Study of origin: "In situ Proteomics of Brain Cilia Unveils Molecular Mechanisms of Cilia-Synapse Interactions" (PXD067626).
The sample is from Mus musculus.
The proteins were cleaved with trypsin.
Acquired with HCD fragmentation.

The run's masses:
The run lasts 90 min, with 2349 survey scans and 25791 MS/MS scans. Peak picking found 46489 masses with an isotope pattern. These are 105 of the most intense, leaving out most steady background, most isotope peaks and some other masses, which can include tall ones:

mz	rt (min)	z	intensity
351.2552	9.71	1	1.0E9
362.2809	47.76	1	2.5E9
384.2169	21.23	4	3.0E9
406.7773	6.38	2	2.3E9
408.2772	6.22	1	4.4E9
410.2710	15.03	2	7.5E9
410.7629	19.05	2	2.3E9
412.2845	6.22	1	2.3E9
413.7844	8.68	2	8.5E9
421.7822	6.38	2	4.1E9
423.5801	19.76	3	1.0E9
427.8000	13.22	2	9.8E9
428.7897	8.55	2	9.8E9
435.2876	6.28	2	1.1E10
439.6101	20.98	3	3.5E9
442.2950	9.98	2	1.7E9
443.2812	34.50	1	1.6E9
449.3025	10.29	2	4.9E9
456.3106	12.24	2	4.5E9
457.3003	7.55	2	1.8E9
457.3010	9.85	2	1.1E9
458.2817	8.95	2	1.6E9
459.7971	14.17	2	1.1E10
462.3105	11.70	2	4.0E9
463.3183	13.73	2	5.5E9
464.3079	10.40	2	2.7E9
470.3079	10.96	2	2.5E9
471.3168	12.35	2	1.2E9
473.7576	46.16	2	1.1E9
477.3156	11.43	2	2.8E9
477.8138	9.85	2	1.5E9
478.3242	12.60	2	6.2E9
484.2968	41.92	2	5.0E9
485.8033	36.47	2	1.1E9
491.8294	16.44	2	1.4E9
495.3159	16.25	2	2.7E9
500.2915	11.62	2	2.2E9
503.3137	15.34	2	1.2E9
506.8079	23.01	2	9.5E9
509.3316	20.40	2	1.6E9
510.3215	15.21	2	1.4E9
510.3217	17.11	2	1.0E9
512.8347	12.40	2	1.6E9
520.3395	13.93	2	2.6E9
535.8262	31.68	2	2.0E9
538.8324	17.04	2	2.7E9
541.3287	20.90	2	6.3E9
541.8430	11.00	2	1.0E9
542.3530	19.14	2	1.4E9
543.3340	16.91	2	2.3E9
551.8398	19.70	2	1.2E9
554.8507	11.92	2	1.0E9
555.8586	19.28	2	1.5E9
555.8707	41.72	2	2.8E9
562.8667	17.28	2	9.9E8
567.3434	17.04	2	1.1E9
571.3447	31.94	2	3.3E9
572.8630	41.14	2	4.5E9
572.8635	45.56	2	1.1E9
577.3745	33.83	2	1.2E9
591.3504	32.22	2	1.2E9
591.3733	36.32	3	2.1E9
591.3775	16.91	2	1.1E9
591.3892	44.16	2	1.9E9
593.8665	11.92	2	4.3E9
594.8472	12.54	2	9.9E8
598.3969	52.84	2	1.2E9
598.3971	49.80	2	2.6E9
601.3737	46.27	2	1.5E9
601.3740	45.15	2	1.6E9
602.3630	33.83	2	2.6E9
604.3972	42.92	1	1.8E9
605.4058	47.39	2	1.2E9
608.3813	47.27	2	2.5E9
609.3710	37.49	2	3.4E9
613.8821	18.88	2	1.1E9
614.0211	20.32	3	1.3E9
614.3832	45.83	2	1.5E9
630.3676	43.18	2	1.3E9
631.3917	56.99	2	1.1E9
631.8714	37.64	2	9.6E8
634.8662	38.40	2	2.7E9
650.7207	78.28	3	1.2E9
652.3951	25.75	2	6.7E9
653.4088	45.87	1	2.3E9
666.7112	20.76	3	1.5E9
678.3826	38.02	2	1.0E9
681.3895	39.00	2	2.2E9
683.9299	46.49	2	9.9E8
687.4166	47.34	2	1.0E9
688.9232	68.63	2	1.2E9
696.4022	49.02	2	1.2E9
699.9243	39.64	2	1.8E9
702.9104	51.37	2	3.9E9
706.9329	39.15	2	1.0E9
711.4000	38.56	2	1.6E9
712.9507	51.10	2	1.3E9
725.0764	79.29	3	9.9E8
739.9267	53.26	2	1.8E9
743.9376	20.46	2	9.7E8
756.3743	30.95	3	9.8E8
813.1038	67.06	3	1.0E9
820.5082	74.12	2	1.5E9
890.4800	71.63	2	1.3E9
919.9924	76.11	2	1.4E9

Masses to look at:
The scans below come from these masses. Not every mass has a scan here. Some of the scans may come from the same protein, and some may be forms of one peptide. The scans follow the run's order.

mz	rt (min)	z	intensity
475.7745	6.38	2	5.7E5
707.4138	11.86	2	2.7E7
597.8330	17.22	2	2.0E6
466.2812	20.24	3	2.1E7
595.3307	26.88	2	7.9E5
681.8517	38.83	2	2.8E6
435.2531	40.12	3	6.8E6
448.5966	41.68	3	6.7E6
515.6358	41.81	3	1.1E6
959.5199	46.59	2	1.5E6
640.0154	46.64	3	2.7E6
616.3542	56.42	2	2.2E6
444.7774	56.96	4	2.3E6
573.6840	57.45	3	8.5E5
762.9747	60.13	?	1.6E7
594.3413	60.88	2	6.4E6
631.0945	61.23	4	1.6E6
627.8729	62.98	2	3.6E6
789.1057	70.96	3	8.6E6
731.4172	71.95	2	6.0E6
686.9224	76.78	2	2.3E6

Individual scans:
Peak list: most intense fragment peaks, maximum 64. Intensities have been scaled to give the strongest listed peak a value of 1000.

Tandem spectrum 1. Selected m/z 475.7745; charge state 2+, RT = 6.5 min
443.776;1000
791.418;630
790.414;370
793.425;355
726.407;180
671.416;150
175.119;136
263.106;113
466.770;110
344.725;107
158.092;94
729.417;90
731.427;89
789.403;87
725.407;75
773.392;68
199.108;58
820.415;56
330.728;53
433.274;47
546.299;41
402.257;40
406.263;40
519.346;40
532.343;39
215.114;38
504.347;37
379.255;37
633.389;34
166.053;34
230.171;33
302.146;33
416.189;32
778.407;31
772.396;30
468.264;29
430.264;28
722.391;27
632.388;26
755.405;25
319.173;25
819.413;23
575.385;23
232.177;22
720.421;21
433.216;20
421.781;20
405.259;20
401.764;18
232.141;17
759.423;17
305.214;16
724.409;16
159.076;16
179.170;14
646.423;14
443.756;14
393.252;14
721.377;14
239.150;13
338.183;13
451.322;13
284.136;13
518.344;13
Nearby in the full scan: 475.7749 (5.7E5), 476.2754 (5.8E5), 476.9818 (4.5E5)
Hits: no reliable match

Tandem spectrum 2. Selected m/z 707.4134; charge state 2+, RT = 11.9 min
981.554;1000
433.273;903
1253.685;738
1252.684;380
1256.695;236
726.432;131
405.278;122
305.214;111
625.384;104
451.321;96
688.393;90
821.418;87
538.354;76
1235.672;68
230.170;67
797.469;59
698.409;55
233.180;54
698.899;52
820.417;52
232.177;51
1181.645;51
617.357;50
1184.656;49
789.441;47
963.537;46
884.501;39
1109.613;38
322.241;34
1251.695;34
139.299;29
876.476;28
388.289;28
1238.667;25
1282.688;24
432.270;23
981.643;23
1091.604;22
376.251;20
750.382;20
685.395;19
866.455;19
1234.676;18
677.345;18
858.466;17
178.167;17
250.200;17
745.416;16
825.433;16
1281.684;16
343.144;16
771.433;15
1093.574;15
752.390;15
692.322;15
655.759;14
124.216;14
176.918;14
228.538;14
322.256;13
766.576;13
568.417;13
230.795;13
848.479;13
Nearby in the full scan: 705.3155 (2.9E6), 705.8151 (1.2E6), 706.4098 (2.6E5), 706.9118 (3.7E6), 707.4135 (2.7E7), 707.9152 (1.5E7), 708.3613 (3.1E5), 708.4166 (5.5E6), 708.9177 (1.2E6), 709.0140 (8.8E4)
Hits:
1. [TMTpro]-QPSATSSK[TMTpro] (confidence 99%)
Fragment assignments: 451.321 is y(1) +K[TMTpro], 538.354 is y(2) +S, 625.384 is y(3) +S, 726.432 is y(4) +T, 797.469 is y(5) +A, 884.501 is y(6) +S, 981.554 is y(7) +P, 433.273 is b(1) +[TMTpro]-Q, 617.357 is b(3) +PS, 688.393 is b(4) +A, 789.441 is b(5) +T, 876.476 is b(6) +S, 963.537 is y(7)-H2O, 771.433 is b(5)-H2O, 858.466 is b(6)-H2O, 405.278 is a(1), 848.479 is a(6), 698.409 is precursor-H2O++, 698.899 is precursor-NH3++, 305.214 is cleaved tag

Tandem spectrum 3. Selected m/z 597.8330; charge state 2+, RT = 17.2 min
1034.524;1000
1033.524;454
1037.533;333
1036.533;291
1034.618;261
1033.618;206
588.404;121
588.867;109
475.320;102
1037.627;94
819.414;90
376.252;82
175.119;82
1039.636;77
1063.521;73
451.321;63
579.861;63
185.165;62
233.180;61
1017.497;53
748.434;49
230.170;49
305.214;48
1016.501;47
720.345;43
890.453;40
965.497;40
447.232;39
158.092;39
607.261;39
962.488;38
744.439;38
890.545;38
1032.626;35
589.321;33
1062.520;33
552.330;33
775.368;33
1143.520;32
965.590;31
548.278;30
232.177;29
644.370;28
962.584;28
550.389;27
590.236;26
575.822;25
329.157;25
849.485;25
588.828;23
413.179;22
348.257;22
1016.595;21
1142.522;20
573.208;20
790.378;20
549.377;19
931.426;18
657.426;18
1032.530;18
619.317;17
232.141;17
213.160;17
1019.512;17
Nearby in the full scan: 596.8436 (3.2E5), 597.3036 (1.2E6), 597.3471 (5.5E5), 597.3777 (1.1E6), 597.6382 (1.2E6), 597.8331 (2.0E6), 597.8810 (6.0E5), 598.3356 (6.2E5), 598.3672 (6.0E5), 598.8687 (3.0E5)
Hits:
1. [TMTpro]-AVIC[Carbamidomethyl]TNGR (confidence 99%)
Fragment assignments: 175.119 is y(1) +R, 232.141 is y(2) +G, 447.232 is y(4) +TN, 607.261 is y(5) +C[Carbamidomethyl], 720.345 is y(6) +I, 819.414 is y(7) +V, 376.252 is b(1) +[TMTpro]-A, 475.320 is b(2) +V, 588.404 is b(3) +I, 748.434 is b(4) +C[Carbamidomethyl], 849.485 is b(5) +T, 158.092 is y(1)-NH3, 329.157 is y(3)-NH3, 590.236 is y(5)-NH3, 348.257 is a(1), 588.828 is precursor-H2O++, 589.321 is precursor-NH3++, 305.214 is cleaved tag

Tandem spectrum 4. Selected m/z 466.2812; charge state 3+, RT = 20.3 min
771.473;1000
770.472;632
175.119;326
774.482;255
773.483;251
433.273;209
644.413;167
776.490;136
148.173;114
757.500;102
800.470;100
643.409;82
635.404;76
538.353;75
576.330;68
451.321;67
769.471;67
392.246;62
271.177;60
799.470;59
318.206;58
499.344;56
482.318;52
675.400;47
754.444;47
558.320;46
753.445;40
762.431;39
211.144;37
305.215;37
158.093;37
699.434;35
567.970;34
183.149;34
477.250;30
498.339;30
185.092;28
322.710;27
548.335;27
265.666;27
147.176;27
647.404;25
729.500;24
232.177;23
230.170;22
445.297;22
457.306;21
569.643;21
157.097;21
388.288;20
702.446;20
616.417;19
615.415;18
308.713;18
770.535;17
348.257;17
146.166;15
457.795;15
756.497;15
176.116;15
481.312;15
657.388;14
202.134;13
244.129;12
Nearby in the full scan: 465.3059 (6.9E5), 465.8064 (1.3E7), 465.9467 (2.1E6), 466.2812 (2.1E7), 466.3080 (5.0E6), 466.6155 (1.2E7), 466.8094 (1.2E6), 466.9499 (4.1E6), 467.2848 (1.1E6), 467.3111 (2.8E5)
Hits:
1. [TMTpro]-SPSVSPSK[TMTpro] (confidence 90%)
Fragment assignments: 451.321 is y(1) +K[TMTpro], 538.353 is y(2) +S, 635.404 is y(3) +P, 318.206 is y(3)++, 392.246 is b(1) +[TMTpro]-S, 576.330 is b(3) +PS, 675.400 is b(4) +V, 762.431 is b(5) +S, 558.320 is b(3)-H2O, 657.388 is b(4)-H2O, 548.335 is a(3), 647.404 is a(4), 305.215 is cleaved tag

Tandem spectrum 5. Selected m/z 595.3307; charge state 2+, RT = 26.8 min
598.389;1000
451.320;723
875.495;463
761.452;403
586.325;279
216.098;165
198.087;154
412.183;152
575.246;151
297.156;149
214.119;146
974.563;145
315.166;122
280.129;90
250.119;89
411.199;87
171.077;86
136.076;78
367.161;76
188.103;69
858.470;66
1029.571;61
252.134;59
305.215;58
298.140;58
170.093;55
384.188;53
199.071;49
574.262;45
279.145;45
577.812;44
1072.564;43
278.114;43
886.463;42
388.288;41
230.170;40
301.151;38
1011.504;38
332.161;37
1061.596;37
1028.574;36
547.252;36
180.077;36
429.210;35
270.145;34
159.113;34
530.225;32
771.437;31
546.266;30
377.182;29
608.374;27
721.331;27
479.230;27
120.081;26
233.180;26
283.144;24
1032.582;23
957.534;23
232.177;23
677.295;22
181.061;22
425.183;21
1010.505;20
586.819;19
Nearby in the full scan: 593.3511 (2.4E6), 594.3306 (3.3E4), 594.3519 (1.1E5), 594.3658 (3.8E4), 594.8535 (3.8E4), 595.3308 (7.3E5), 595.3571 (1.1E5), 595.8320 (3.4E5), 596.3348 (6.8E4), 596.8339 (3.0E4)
Hits:
1. QSVNYFK[TMTpro] (confidence 99%)
Fragment assignments: 451.320 is y(1) +K[TMTpro], 598.389 is y(2) +F, 761.452 is y(3) +Y, 875.495 is y(4) +N, 974.563 is y(5) +V, 1061.596 is y(6) +S, 216.098 is b(2) +QS, 315.166 is b(3) +V, 429.210 is b(4) +N, 858.470 is y(4)-NH3, 957.534 is y(5)-NH3, 198.087 is b(2)-H2O, 199.071 is b(2)-NH3, 297.156 is b(3)-H2O, 298.140 is b(3)-NH3, 411.199 is b(4)-H2O, 412.183 is b(4)-NH3, 574.262 is b(5)-H2O, 575.246 is b(5)-NH3, 721.331 is b(6)-H2O, 188.103 is a(2), 586.325 is precursor-H2O++, 586.819 is precursor-NH3++, 214.119 is int(VN), 250.119 is int(NY-CO), 278.114 is int(NY), 301.151 is int(SVN), 377.182 is int(VNY), 425.183 is int(NYF), 120.081 is imm. F, 136.076 is imm. Y, 305.215 is cleaved tag

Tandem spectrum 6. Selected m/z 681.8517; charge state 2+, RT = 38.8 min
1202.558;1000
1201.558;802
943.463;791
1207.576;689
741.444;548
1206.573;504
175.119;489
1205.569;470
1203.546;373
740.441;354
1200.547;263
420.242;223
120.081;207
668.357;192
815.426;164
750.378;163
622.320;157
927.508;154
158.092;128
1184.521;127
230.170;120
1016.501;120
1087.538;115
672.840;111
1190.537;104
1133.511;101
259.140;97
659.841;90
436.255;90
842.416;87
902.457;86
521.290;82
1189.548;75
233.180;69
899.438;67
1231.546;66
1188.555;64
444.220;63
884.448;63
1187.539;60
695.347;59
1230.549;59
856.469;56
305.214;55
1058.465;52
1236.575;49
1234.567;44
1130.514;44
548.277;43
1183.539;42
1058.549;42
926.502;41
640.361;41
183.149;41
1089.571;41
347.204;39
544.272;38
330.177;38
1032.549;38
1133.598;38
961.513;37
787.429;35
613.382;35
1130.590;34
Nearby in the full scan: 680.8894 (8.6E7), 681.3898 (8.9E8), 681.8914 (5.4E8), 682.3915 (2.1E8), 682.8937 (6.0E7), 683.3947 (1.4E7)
Hits:
1. [TMTpro]-DTFFSNATR (confidence 99%)
Fragment assignments: 175.119 is y(1) +R, 347.204 is y(3) +AT, 548.277 is y(5) +SN, 695.347 is y(6) +F, 842.416 is y(7) +F, 943.463 is y(8) +T, 420.242 is b(1) +[TMTpro]-D, 521.290 is b(2) +T, 668.357 is b(3) +F, 815.426 is b(4) +F, 902.457 is b(5) +S, 1016.501 is b(6) +N, 1087.538 is b(7) +A, 158.092 is y(1)-NH3, 259.140 is y(2)-NH3, 330.177 is y(3)-NH3, 444.220 is y(4)-NH3, 884.448 is b(5)-H2O, 640.361 is a(3), 787.429 is a(4), 120.081 is imm. F, 305.214 is cleaved tag

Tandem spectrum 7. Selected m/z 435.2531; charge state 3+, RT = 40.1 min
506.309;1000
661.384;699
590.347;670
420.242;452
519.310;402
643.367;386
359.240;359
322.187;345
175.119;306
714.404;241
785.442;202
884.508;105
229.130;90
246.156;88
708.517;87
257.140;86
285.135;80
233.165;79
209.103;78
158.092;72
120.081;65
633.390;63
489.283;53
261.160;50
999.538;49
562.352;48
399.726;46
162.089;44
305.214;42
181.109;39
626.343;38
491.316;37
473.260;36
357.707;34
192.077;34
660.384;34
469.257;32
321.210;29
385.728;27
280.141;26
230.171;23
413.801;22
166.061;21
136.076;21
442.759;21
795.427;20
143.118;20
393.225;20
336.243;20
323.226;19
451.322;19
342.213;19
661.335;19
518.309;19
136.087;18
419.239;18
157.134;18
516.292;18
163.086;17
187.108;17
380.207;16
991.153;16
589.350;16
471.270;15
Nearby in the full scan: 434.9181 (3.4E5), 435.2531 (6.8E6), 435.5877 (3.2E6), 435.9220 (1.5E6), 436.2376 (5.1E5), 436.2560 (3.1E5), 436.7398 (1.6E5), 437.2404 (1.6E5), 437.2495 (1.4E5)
Hits:
1. [TMTpro]-DVAAHFLAR (confidence 99%)
Fragment assignments: 175.119 is y(1) +R, 246.156 is y(2) +A, 359.240 is y(3) +L, 506.309 is y(4) +F, 643.367 is y(5) +H, 322.187 is y(5)++, 714.404 is y(6) +A, 357.707 is y(6)++, 785.442 is y(7) +A, 393.225 is y(7)++, 884.508 is y(8) +V, 442.759 is y(8)++, 420.242 is b(1) +[TMTpro]-D, 519.310 is b(2) +V, 590.347 is b(3) +A, 661.384 is b(4) +A, 399.726 is b(5)++ +H, 473.260 is b(6)++ +F, 158.092 is y(1)-NH3, 229.130 is y(2)-NH3, 342.213 is y(3)-NH3, 489.283 is y(4)-NH3, 626.343 is y(5)-NH3, 491.316 is a(2), 562.352 is a(3), 633.390 is a(4), 181.109 is int(AH-CO), 209.103 is int(AH), 233.165 is int(FL-CO), 257.140 is int(HF-CO), 261.160 is int(FL), 280.141 is int(AAH), 285.135 is int(HF), 469.257 is int(AHFL), 120.081 is imm. F, 305.214 is cleaved tag

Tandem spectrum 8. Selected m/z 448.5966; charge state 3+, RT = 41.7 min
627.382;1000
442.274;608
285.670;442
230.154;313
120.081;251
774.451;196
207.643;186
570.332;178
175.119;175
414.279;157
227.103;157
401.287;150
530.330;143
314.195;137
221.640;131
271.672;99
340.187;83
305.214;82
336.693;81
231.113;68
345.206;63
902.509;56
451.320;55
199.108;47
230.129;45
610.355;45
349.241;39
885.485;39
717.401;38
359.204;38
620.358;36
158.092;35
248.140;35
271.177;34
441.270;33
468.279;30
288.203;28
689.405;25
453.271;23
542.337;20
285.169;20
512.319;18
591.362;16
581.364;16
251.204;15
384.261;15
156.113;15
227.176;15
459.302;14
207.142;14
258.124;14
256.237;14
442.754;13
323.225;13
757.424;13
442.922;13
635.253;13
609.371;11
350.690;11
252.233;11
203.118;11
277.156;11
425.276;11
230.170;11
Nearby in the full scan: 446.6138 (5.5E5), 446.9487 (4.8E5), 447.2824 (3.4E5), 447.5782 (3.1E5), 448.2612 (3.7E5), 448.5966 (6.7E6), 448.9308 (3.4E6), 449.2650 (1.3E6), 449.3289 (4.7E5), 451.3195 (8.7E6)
Hits:
1. [TMTpro]-HQFPEILR (confidence 99%)
Fragment assignments: 175.119 is y(1) +R, 288.203 is y(2) +L, 401.287 is y(3) +I, 530.330 is y(4) +E, 627.382 is y(5) +P, 314.195 is y(5)++, 774.451 is y(6) +F, 902.509 is y(7) +Q, 442.274 is b(1) +[TMTpro]-H, 221.640 is b(1)++, 570.332 is b(2) +Q, 285.670 is b(2)++, 717.401 is b(3) +F, 359.204 is b(3)++, 158.092 is y(1)-NH3, 271.177 is y(2)-NH3, 384.261 is y(3)-NH3, 512.319 is y(4)-H2O, 609.371 is y(5)-H2O, 610.355 is y(5)-NH3, 757.424 is y(6)-NH3, 885.485 is y(7)-NH3, 442.754 is y(7)-H2O++, 277.156 is b(2)-NH3++, 350.690 is b(3)-NH3++, 414.279 is a(1), 542.337 is a(2), 689.405 is a(3), 442.922 is precursor-NH3+++, 199.108 is int(PE-CO), 227.103 is int(PE), 227.176 is int(IL), 340.187 is int(PEI), 453.271 is int(PEIL), 120.081 is imm. F, 305.214 is cleaved tag

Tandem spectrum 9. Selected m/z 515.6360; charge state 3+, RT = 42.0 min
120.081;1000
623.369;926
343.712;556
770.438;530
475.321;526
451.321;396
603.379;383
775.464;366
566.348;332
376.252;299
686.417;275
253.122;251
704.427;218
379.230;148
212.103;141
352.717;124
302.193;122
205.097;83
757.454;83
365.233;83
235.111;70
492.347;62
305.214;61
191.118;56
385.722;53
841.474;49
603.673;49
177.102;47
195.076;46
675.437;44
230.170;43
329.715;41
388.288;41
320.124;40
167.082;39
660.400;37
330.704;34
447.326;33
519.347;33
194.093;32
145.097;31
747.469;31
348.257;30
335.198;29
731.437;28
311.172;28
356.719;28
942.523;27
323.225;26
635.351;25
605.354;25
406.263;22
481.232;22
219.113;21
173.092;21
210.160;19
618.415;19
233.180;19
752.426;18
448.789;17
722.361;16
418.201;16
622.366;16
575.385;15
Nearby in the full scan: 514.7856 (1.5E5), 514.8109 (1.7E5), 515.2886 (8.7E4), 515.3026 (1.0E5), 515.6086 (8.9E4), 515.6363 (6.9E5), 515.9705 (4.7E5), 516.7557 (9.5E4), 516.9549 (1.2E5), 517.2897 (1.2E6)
Hits:
1. [TMTpro]-AVQTAFGDK[TMTpro] (confidence 99%)
Fragment assignments: 451.321 is y(1) +K[TMTpro], 566.348 is y(2) +D, 623.369 is y(3) +G, 770.438 is y(4) +F, 385.722 is y(4)++, 841.474 is y(5) +A, 942.523 is y(6) +T, 376.252 is b(1) +[TMTpro]-A, 475.321 is b(2) +V, 603.379 is b(3) +Q, 704.427 is b(4) +T, 775.464 is b(5) +A, 605.354 is y(3)-H2O, 752.426 is y(4)-H2O, 686.417 is b(4)-H2O, 757.454 is b(5)-H2O, 348.257 is a(1), 447.326 is a(2), 575.385 is a(3), 747.469 is a(5), 145.097 is int(TA-CO), 173.092 is int(TA), 177.102 is int(FG-CO), 191.118 is int(AF-CO), 205.097 is int(FG), 219.113 is int(AF), 320.124 is int(FGD), 120.081 is imm. F, 305.214 is cleaved tag

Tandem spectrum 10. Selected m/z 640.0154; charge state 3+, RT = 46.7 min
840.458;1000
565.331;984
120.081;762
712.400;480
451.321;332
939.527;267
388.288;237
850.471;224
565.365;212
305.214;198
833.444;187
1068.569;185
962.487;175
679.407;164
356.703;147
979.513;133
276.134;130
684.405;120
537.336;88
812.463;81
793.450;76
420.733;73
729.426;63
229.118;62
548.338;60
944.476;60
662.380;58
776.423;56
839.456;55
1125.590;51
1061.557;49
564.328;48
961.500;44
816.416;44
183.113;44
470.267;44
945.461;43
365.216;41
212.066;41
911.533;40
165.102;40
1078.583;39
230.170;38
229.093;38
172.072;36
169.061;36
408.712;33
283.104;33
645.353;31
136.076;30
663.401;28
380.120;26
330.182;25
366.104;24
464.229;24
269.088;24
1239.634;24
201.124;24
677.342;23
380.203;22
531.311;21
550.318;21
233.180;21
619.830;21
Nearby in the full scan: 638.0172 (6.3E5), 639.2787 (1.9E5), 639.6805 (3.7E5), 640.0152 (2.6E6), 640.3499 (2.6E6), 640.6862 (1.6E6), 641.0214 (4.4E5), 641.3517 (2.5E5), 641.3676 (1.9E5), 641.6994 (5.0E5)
Hits:
1. [TMTpro]-PYFQVEGNNNK[TMTpro] (confidence 99%)
Fragment assignments: 451.321 is y(1) +K[TMTpro], 565.365 is y(2) +N, 679.407 is y(3) +N, 793.450 is y(4) +N, 850.471 is y(5) +G, 979.513 is y(6) +E, 1078.583 is y(7) +V, 565.331 is b(2) +[TMTpro]-PY, 712.400 is b(3) +F, 840.458 is b(4) +Q, 939.527 is b(5) +V, 1068.569 is b(6) +E, 1125.590 is b(7) +G, 1239.634 is b(8) +N, 548.338 is y(2)-NH3, 662.380 is y(3)-NH3, 776.423 is y(4)-NH3, 833.444 is y(5)-NH3, 961.500 is y(6)-H2O, 962.487 is y(6)-NH3, 1061.557 is y(7)-NH3, 537.336 is a(2), 684.405 is a(3), 812.463 is a(4), 911.533 is a(5), 172.072 is int(GN), 201.124 is int(VE-CO), 229.093 is int(NN), 229.118 is int(VE), 276.134 is int(FQ), 120.081 is imm. F, 136.076 is imm. Y, 305.214 is cleaved tag

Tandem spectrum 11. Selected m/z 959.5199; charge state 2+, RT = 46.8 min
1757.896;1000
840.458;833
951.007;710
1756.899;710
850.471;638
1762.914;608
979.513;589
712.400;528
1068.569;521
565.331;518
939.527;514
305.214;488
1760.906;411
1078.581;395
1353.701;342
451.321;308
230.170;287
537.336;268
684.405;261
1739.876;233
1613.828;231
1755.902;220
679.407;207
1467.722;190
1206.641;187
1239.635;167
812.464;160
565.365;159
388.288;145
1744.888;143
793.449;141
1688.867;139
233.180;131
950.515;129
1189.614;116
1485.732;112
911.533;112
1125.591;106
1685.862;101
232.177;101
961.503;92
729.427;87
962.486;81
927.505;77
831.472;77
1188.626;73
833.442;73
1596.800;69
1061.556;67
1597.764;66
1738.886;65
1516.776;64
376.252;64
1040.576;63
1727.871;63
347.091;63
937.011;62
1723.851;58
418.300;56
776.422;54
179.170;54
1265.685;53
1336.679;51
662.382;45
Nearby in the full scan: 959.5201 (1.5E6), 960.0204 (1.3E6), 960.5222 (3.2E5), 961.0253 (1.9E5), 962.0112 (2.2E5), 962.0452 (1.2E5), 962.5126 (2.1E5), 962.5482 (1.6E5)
Same neutral mass as scan 10, in a different charge state and at about the same time. The peaks in common include scan 10's b(8), y(1), y(2), y(3), y(4), y(5), y(6) and y(7).
Hits:
1. [TMTpro]-PYFQVEGNNNK[TMTpro] (confidence 99%)
Fragment assignments: 451.321 is y(1) +K[TMTpro], 565.365 is y(2) +N, 679.407 is y(3) +N, 793.449 is y(4) +N, 850.471 is y(5) +G, 979.513 is y(6) +E, 1078.581 is y(7) +V, 1206.641 is y(8) +Q, 1516.776 is y(10) +YF, 565.331 is b(2) +[TMTpro]-PY, 712.400 is b(3) +F, 840.458 is b(4) +Q, 939.527 is b(5) +V, 1068.569 is b(6) +E, 1125.591 is b(7) +G, 1239.635 is b(8) +N, 1467.722 is b(10) +NN, 662.382 is y(3)-NH3, 776.422 is y(4)-NH3, 833.442 is y(5)-NH3, 961.503 is y(6)-H2O, 962.486 is y(6)-NH3, 1061.556 is y(7)-NH3, 1188.626 is y(8)-H2O, 1189.614 is y(8)-NH3, 1336.679 is y(9)-NH3, 537.336 is a(2), 684.405 is a(3), 812.464 is a(4), 911.533 is a(5), 1040.576 is a(6), 950.515 is precursor-H2O++, 951.007 is precursor-NH3++, 305.214 is cleaved tag

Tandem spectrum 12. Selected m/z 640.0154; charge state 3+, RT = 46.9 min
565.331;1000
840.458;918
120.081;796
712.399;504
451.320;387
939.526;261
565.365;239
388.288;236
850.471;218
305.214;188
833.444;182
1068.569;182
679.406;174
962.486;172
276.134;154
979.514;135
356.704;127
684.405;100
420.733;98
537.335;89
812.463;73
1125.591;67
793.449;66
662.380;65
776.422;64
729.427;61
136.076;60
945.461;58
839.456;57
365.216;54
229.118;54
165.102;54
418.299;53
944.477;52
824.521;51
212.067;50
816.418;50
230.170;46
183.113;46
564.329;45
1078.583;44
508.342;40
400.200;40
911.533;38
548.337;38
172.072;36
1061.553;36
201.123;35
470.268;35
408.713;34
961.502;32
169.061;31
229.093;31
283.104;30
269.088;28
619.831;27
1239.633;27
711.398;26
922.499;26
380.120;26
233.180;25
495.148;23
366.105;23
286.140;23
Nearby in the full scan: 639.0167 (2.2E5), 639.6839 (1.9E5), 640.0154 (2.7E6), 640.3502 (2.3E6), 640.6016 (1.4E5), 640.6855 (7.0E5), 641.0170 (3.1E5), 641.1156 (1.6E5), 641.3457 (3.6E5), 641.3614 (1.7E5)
Same precursor as scan 10 and at about the same time. The peaks in common include scan 10's b(8), y(1), y(2), y(3), y(4), y(5), y(6) and y(7).
Hits:
1. [TMTpro]-PYFQVEGNNNK[TMTpro] (confidence 99%)
Fragment assignments: 451.320 is y(1) +K[TMTpro], 565.365 is y(2) +N, 679.406 is y(3) +N, 793.449 is y(4) +N, 850.471 is y(5) +G, 979.514 is y(6) +E, 1078.583 is y(7) +V, 565.331 is b(2) +[TMTpro]-PY, 712.399 is b(3) +F, 840.458 is b(4) +Q, 939.526 is b(5) +V, 1068.569 is b(6) +E, 1125.591 is b(7) +G, 1239.633 is b(8) +N, 548.337 is y(2)-NH3, 662.380 is y(3)-NH3, 776.422 is y(4)-NH3, 833.444 is y(5)-NH3, 961.502 is y(6)-H2O, 962.486 is y(6)-NH3, 1061.553 is y(7)-NH3, 922.499 is b(5)-NH3, 537.335 is a(2), 684.405 is a(3), 812.463 is a(4), 911.533 is a(5), 172.072 is int(GN), 201.123 is int(VE-CO), 229.093 is int(NN), 229.118 is int(VE), 276.134 is int(FQ), 286.140 is int(VEG), 120.081 is imm. F, 136.076 is imm. Y, 305.214 is cleaved tag

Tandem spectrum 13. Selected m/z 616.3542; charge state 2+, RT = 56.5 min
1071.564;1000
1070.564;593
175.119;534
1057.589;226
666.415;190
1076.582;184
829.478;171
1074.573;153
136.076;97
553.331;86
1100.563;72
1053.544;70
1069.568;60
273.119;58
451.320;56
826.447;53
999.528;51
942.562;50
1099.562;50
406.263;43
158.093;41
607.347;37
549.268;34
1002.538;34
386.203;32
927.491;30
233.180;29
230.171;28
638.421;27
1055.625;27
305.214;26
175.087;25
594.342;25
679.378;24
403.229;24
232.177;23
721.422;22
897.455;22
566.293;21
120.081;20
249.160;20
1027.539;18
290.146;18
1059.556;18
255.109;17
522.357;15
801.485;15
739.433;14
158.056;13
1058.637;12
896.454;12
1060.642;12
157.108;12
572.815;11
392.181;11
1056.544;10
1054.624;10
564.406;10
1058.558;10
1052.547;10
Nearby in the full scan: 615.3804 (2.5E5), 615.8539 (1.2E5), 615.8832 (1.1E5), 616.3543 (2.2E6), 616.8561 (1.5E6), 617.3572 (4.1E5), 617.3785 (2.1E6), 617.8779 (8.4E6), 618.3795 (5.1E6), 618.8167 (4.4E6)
Hits:
1. [TMTpro]-TFIYLDR (confidence 99%)
Fragment assignments: 175.119 is y(1) +R, 290.146 is y(2) +D, 403.229 is y(3) +L, 566.293 is y(4) +Y, 679.378 is y(5) +I, 826.447 is y(6) +F, 406.263 is b(1) +[TMTpro]-T, 553.331 is b(2) +F, 666.415 is b(3) +I, 829.478 is b(4) +Y, 942.562 is b(5) +L, 1057.589 is b(6) +D, 157.108 is y(1)-H2O, 158.093 is y(1)-NH3, 273.119 is y(2)-NH3, 386.203 is y(3)-NH3, 549.268 is y(4)-NH3, 638.421 is a(3), 801.485 is a(4), 607.347 is precursor-H2O++, 392.181 is int(YLD), 120.081 is imm. F, 136.076 is imm. Y, 305.214 is cleaved tag

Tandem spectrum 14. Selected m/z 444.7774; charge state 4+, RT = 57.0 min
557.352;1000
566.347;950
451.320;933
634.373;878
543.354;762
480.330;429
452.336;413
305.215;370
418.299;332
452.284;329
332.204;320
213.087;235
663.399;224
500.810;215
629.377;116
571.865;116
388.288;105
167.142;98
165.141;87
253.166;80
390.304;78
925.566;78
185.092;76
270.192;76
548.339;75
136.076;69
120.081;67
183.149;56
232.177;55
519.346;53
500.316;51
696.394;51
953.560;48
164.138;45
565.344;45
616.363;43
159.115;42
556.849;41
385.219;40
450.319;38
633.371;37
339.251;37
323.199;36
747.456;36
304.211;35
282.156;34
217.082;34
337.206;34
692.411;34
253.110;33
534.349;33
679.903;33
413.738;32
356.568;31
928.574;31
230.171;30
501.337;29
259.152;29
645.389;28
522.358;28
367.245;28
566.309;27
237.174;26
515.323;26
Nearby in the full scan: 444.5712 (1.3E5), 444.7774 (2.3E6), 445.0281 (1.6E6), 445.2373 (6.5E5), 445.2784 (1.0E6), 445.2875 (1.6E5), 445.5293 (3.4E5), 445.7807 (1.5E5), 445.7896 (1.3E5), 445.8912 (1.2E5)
Hits:
1. [TMTpro]-LTDIRPIPDK[TMTpro] (confidence 99%)
Fragment assignments: 451.320 is y(1) +K[TMTpro], 566.347 is y(2) +D, 663.399 is y(3) +P, 332.204 is y(3)++, 515.323 is y(6)++ +RPI, 571.865 is y(7)++ +I, 629.377 is y(8)++ +D, 679.903 is y(9)++ +T, 418.299 is b(1) +[TMTpro]-L, 519.346 is b(2) +T, 634.373 is b(3) +D, 747.456 is b(4) +I, 452.284 is b(5)++ +R, 500.810 is b(6)++ +P, 557.352 is b(7)++ +I, 548.339 is y(2)-H2O, 645.389 is y(3)-H2O, 323.199 is y(3)-H2O++, 501.337 is b(2)-H2O, 616.363 is b(3)-H2O, 390.304 is a(1), 185.092 is int(PD-CO), 213.087 is int(PD), 217.082 is int(TD), 270.192 is int(IR), 367.245 is int(IRP), 385.219 is int(DIR), 480.330 is int(IRPI), 305.215 is cleaved tag

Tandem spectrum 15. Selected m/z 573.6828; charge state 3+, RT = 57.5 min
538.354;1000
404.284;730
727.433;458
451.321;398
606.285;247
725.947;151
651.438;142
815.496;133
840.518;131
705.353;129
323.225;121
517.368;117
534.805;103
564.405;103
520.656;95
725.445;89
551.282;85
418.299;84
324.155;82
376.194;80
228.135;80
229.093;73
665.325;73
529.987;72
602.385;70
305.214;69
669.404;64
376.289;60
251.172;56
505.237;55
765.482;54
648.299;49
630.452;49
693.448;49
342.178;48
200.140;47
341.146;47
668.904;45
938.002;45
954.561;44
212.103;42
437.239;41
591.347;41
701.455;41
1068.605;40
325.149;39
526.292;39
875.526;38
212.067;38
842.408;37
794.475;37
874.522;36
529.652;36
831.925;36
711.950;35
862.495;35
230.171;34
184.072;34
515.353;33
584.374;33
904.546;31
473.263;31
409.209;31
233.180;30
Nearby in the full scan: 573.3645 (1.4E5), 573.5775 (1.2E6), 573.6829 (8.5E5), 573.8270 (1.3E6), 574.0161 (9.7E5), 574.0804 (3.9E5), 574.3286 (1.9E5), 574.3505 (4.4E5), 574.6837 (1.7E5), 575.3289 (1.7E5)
Hits:
1. [TMTpro]-VPPELNNISK[TMTpro] (confidence 99%)
Fragment assignments: 451.321 is y(1) +K[TMTpro], 538.354 is y(2) +S, 651.438 is y(3) +I, 765.482 is y(4) +N, 404.284 is b(1) +[TMTpro]-V, 727.433 is b(4) +PPE, 840.518 is b(5) +L, 954.561 is b(6) +N, 1068.605 is b(7) +N, 862.495 is y(5)-NH3, 376.289 is a(1), 200.140 is int(LN-CO), 228.135 is int(LN), 229.093 is int(NN), 324.155 is int(PPE), 342.178 is int(LNN), 437.239 is int(PPEL), 551.282 is int(PPELN), 665.325 is int(PPELNN), 305.214 is cleaved tag

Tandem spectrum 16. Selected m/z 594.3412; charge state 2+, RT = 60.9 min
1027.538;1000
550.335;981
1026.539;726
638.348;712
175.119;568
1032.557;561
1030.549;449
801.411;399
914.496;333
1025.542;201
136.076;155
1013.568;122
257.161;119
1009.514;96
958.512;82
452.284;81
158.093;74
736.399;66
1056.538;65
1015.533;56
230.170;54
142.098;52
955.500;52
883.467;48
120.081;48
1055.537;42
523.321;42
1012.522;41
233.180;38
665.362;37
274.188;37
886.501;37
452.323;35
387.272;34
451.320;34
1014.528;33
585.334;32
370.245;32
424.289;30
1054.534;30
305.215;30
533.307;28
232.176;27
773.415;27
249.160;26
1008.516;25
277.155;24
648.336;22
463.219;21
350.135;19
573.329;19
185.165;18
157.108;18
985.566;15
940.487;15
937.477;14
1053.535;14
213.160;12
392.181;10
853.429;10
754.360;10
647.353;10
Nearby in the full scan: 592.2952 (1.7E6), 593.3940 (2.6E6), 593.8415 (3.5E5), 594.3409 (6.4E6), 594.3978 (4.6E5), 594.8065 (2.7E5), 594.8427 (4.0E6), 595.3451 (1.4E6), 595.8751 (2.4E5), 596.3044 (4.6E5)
Hits:
1. [TMTpro]-FADYLVR (confidence 99%)
Fragment assignments: 175.119 is y(1) +R, 274.188 is y(2) +V, 387.272 is y(3) +L, 550.335 is y(4) +Y, 665.362 is y(5) +D, 736.399 is y(6) +A, 452.284 is b(1) +[TMTpro]-F, 523.321 is b(2) +A, 638.348 is b(3) +D, 801.411 is b(4) +Y, 914.496 is b(5) +L, 1013.568 is b(6) +V, 157.108 is y(1)-H2O, 158.093 is y(1)-NH3, 257.161 is y(2)-NH3, 370.245 is y(3)-NH3, 533.307 is y(4)-NH3, 647.353 is y(5)-H2O, 648.336 is y(5)-NH3, 424.289 is a(1), 773.415 is a(4), 886.501 is a(5), 985.566 is a(6), 585.334 is precursor-H2O++, 185.165 is int(LV-CO), 213.160 is int(LV), 249.160 is int(YL-CO), 277.155 is int(YL), 350.135 is int(ADY), 392.181 is int(DYL), 463.219 is int(ADYL), 120.081 is imm. F, 136.076 is imm. Y, 305.215 is cleaved tag

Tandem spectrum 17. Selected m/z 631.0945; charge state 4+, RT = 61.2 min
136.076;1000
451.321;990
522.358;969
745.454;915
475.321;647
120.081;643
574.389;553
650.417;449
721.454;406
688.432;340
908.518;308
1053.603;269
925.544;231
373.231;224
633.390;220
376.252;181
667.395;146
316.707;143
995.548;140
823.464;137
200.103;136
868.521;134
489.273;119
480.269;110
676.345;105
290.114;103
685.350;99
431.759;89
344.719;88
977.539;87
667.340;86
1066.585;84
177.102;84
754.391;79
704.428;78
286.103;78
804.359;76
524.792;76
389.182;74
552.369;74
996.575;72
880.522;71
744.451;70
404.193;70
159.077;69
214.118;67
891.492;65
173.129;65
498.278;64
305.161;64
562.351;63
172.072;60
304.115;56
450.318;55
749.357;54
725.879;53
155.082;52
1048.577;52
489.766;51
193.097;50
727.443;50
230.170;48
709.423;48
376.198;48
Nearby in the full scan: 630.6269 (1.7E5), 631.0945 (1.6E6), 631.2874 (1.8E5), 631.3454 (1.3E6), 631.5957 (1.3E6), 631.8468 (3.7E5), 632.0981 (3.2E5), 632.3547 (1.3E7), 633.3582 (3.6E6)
Hits:
1. [TMTpro]-AVVNGYSASDTVGAGFAQAK[TMTpro] (confidence 99%)
Fragment assignments: 451.321 is y(1) +K[TMTpro], 522.358 is y(2) +A, 650.417 is y(3) +Q, 721.454 is y(4) +A, 868.521 is y(5) +F, 925.544 is y(6) +G, 996.575 is y(7) +A, 1053.603 is y(8) +G, 376.252 is b(1) +[TMTpro]-A, 475.321 is b(2) +V, 574.389 is b(3) +V, 688.432 is b(4) +N, 745.454 is b(5) +G, 908.518 is b(6) +Y, 995.548 is b(7) +S, 1066.585 is b(8) +A, 633.390 is y(3)-NH3, 704.428 is y(4)-NH3, 727.443 is b(5)-H2O, 891.492 is b(6)-NH3, 977.539 is b(7)-H2O, 1048.577 is b(8)-H2O, 880.522 is a(6), 159.077 is int(SA), 172.072 is int(NG), 200.103 is int(AQ), 214.118 is int(VN), 286.103 is int(SDT-H2O), 304.115 is int(SDT), 404.193 is int(GFAQ), 120.081 is imm. F, 136.076 is imm. Y

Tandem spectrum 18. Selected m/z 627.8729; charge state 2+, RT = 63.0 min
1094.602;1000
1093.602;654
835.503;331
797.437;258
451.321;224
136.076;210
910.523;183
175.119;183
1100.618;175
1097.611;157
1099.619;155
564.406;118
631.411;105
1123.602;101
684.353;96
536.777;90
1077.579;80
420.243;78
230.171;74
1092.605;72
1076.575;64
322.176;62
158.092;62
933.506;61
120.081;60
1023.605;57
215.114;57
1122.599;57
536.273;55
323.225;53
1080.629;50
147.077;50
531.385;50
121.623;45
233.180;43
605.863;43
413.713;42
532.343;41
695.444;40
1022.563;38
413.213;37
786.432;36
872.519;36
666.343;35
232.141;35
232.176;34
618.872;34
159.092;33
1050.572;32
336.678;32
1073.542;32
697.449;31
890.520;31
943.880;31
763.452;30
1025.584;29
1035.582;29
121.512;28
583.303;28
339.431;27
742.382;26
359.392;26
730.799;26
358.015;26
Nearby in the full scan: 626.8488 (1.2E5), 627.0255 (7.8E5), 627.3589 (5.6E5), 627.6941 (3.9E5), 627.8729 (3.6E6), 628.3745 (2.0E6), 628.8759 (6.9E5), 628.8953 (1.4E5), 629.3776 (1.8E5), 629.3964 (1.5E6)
Hits:
1. [TMTpro]-DYTLLLGR (confidence 99%)
Fragment assignments: 175.119 is y(1) +R, 232.141 is y(2) +G, 835.503 is y(7), 420.243 is b(1) +[TMTpro]-D, 583.303 is b(2) +Y, 684.353 is b(3) +T, 797.437 is b(4) +L, 910.523 is b(5) +L, 1023.605 is b(6) +L, 1080.629 is b(7) +G, 158.092 is y(1)-NH3, 215.114 is y(2)-NH3, 666.343 is b(3)-H2O, 618.872 is precursor-H2O++, 136.076 is imm. Y

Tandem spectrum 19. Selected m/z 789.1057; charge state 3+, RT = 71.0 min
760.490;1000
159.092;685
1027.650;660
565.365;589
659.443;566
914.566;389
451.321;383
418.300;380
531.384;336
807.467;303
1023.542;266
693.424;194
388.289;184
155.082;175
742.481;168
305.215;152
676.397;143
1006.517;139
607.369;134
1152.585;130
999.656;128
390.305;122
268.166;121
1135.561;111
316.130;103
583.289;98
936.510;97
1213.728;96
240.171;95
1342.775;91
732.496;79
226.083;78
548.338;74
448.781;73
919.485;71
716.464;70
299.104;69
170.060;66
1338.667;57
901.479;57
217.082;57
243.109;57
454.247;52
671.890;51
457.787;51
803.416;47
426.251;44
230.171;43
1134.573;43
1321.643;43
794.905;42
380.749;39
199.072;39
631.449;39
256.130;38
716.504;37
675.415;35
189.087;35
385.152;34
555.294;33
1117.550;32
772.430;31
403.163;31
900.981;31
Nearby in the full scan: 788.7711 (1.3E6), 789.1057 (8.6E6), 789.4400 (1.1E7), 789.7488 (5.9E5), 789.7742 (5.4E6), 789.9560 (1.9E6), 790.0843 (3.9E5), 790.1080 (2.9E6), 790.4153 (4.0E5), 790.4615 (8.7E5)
Hits:
1. [TMTpro]-IIQTPGLWESENQNK[TMTpro] (confidence 99%)
Fragment assignments: 451.321 is y(1) +K[TMTpro], 565.365 is y(2) +N, 693.424 is y(3) +Q, 807.467 is y(4) +N, 936.510 is y(5) +E, 1023.542 is y(6) +S, 1152.585 is y(7) +E, 1338.667 is y(8) +W, 803.416 is y(11)++ +PGL, 418.300 is b(1) +[TMTpro]-I, 531.384 is b(2) +I, 659.443 is b(3) +Q, 760.490 is b(4) +T, 914.566 is b(6) +PG, 1027.650 is b(7) +L, 1213.728 is b(8) +W, 1342.775 is b(9) +E, 548.338 is y(2)-NH3, 675.415 is y(3)-H2O, 676.397 is y(3)-NH3, 919.485 is y(5)-NH3, 1006.517 is y(6)-NH3, 1134.573 is y(7)-H2O, 1135.561 is y(7)-NH3, 1321.643 is y(8)-NH3, 794.905 is y(11)-NH3++, 742.481 is b(4)-H2O, 390.305 is a(1), 631.449 is a(3), 732.496 is a(4), 999.656 is a(7), 155.082 is int(PG), 189.087 is int(ES-CO), 199.072 is int(ES-H2O), 217.082 is int(ES), 243.109 is int(NQ), 256.130 is int(TPG), 268.166 is int(PGL), 316.130 is int(WE), 385.152 is int(WES-H2O), 403.163 is int(WES), 454.247 is int(PGLW), 583.289 is int(PGLWE), 159.092 is imm. W, 305.215 is cleaved tag

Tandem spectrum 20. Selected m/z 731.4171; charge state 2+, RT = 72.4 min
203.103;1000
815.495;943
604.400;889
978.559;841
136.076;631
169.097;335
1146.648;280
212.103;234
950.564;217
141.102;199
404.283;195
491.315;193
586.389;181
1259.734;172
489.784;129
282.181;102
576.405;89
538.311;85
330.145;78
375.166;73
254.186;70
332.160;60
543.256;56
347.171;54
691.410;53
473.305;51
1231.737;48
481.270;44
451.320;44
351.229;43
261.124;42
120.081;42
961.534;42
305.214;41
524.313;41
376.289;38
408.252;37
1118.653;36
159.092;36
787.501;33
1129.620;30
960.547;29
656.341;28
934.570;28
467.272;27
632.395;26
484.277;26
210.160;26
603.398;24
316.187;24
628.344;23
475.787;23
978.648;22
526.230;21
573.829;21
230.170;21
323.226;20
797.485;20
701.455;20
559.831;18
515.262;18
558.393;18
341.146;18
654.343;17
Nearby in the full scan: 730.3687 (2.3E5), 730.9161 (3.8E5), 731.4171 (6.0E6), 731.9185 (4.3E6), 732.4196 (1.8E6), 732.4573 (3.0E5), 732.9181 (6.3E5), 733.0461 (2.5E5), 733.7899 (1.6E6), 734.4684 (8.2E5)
Hits:
1. [TMTpro]-VSLPNYPAIPS (confidence 99%)
Fragment assignments: 203.103 is y(2) +PS, 316.187 is y(3) +I, 484.277 is y(5) +PA, 404.283 is b(1) +[TMTpro]-V, 491.315 is b(2) +S, 604.400 is b(3) +L, 701.455 is b(4) +P, 815.495 is b(5) +N, 978.559 is b(6) +Y, 1146.648 is b(8) +PA, 1259.734 is b(9) +I, 473.305 is b(2)-H2O, 586.389 is b(3)-H2O, 797.485 is b(5)-H2O, 960.547 is b(6)-H2O, 961.534 is b(6)-NH3, 1129.620 is b(8)-NH3, 376.289 is a(1), 576.405 is a(3), 787.501 is a(5), 950.564 is a(6), 1118.653 is a(8), 1231.737 is a(9), 141.102 is int(PA-CO), 169.097 is int(PA), 212.103 is int(PN), 261.124 is int(YP), 282.181 is int(PAI), 332.160 is int(YPA), 375.166 is int(PNY), 543.256 is int(PNYPA), 656.341 is int(PNYPAI), 136.076 is imm. Y, 305.214 is cleaved tag

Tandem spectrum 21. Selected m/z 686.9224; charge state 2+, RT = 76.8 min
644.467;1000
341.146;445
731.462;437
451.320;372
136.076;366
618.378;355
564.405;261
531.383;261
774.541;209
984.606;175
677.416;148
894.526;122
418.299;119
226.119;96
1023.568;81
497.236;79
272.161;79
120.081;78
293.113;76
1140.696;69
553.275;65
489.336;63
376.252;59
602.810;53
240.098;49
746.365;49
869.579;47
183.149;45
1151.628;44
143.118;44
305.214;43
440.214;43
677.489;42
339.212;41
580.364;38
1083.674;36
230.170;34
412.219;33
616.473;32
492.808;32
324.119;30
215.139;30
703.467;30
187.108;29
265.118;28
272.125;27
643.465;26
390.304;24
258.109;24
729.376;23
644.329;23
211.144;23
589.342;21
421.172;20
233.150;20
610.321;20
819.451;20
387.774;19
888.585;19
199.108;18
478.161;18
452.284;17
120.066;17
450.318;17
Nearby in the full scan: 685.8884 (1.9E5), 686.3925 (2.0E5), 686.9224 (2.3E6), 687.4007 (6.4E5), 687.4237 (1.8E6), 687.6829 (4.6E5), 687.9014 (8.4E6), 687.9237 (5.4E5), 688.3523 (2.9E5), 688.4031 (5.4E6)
Hits:
1. [TMTpro]-IIIPQDVGLT (confidence 99%)
Fragment assignments: 120.066 is y(1) +T, 233.150 is y(2) +L, 729.376 is y(7), 418.299 is b(1) +[TMTpro]-I, 531.383 is b(2) +I, 644.467 is b(3) +I, 869.579 is b(5) +PQ, 984.606 is b(6) +D, 1083.674 is b(7) +V, 1140.696 is b(8) +G, 215.139 is y(2)-H2O, 272.161 is y(3)-H2O, 390.304 is a(1), 616.473 is a(3), 272.125 is int(DVG), 341.146 is int(PQD), 440.214 is int(PQDV), 452.284 is int(IIPQ), 497.236 is int(PQDVG), 610.321 is int(PQDVGL), 305.214 is cleaved tag

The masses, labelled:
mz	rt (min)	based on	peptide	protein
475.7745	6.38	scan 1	not assigned	-
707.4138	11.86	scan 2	[TMTpro]-QPSATSSK[TMTpro]	Vps50
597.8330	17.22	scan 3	[TMTpro]-AVIC[Carbamidomethyl]TNGR	Vps50
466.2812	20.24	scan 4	[TMTpro]-SPSVSPSK[TMTpro]	Vps50
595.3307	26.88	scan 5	QSVNYFK[TMTpro]	Vps50 (or a close relative)
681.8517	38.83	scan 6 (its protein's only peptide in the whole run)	[TMTpro]-DTFFSNATR	Ano3 (rests on one peptide)
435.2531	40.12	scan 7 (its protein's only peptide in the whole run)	[TMTpro]-DVAAHFLAR	Adcy5 (or a close relative) (rests on one peptide)
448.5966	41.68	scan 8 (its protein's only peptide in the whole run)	[TMTpro]-HQFPEILR	Magee1 (rests on one peptide)
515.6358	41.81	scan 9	[TMTpro]-AVQTAFGDK[TMTpro]	Hspa12a
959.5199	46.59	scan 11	[TMTpro]-PYFQVEGNNNK[TMTpro]	Avl9
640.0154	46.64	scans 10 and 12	[TMTpro]-PYFQVEGNNNK[TMTpro]	Avl9
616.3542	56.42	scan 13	[TMTpro]-TFIYLDR	Mdn1
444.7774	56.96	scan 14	[TMTpro]-LTDIRPIPDK[TMTpro]	Vps50
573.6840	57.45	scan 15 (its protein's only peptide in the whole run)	[TMTpro]-VPPELNNISK[TMTpro]	Rbm26 (rests on one peptide)
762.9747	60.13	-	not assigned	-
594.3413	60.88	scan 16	[TMTpro]-FADYLVR	Avl9
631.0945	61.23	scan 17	[TMTpro]-AVVNGYSASDTVGAGFAQAK[TMTpro]	Hspa12a
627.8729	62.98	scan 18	[TMTpro]-DYTLLLGR	Mdn1
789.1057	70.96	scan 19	[TMTpro]-IIQTPGLWESENQNK[TMTpro]	Rab18
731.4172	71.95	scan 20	[TMTpro]-VSLPNYPAIPS	Acan
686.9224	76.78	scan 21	[TMTpro]-IIIPQDVGLT	Hspa12a

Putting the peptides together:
- Scans 2, 3, 4, 5 and 14: 5 peptides of Syndetin (Vps50, Q8CI71). These scans cover residues 133-140, 444-450, 494-509 and 891-900 of its 964 residues. 1 of the peptides could also come from a close relative.
- Scans 9, 17 and 21: 3 peptides of Heat shock 70 kDa protein 12A (Hspa12a, Q8K0U4). These scans cover residues 261-280, 493-501 and 504-513 of its 675 residues.
- Scans 10, 11, 12 and 16: 2 peptides of Late secretory pathway protein AVL9 homolog (Avl9, Q80U56). These scans cover residues 296-306 and 477-483 of its 649 residues.
- Scans 13 and 18: 2 peptides of Midasin (Mdn1, A2ANY6). These scans cover residues 56-63 and 2629-2635 of its 5589 residues.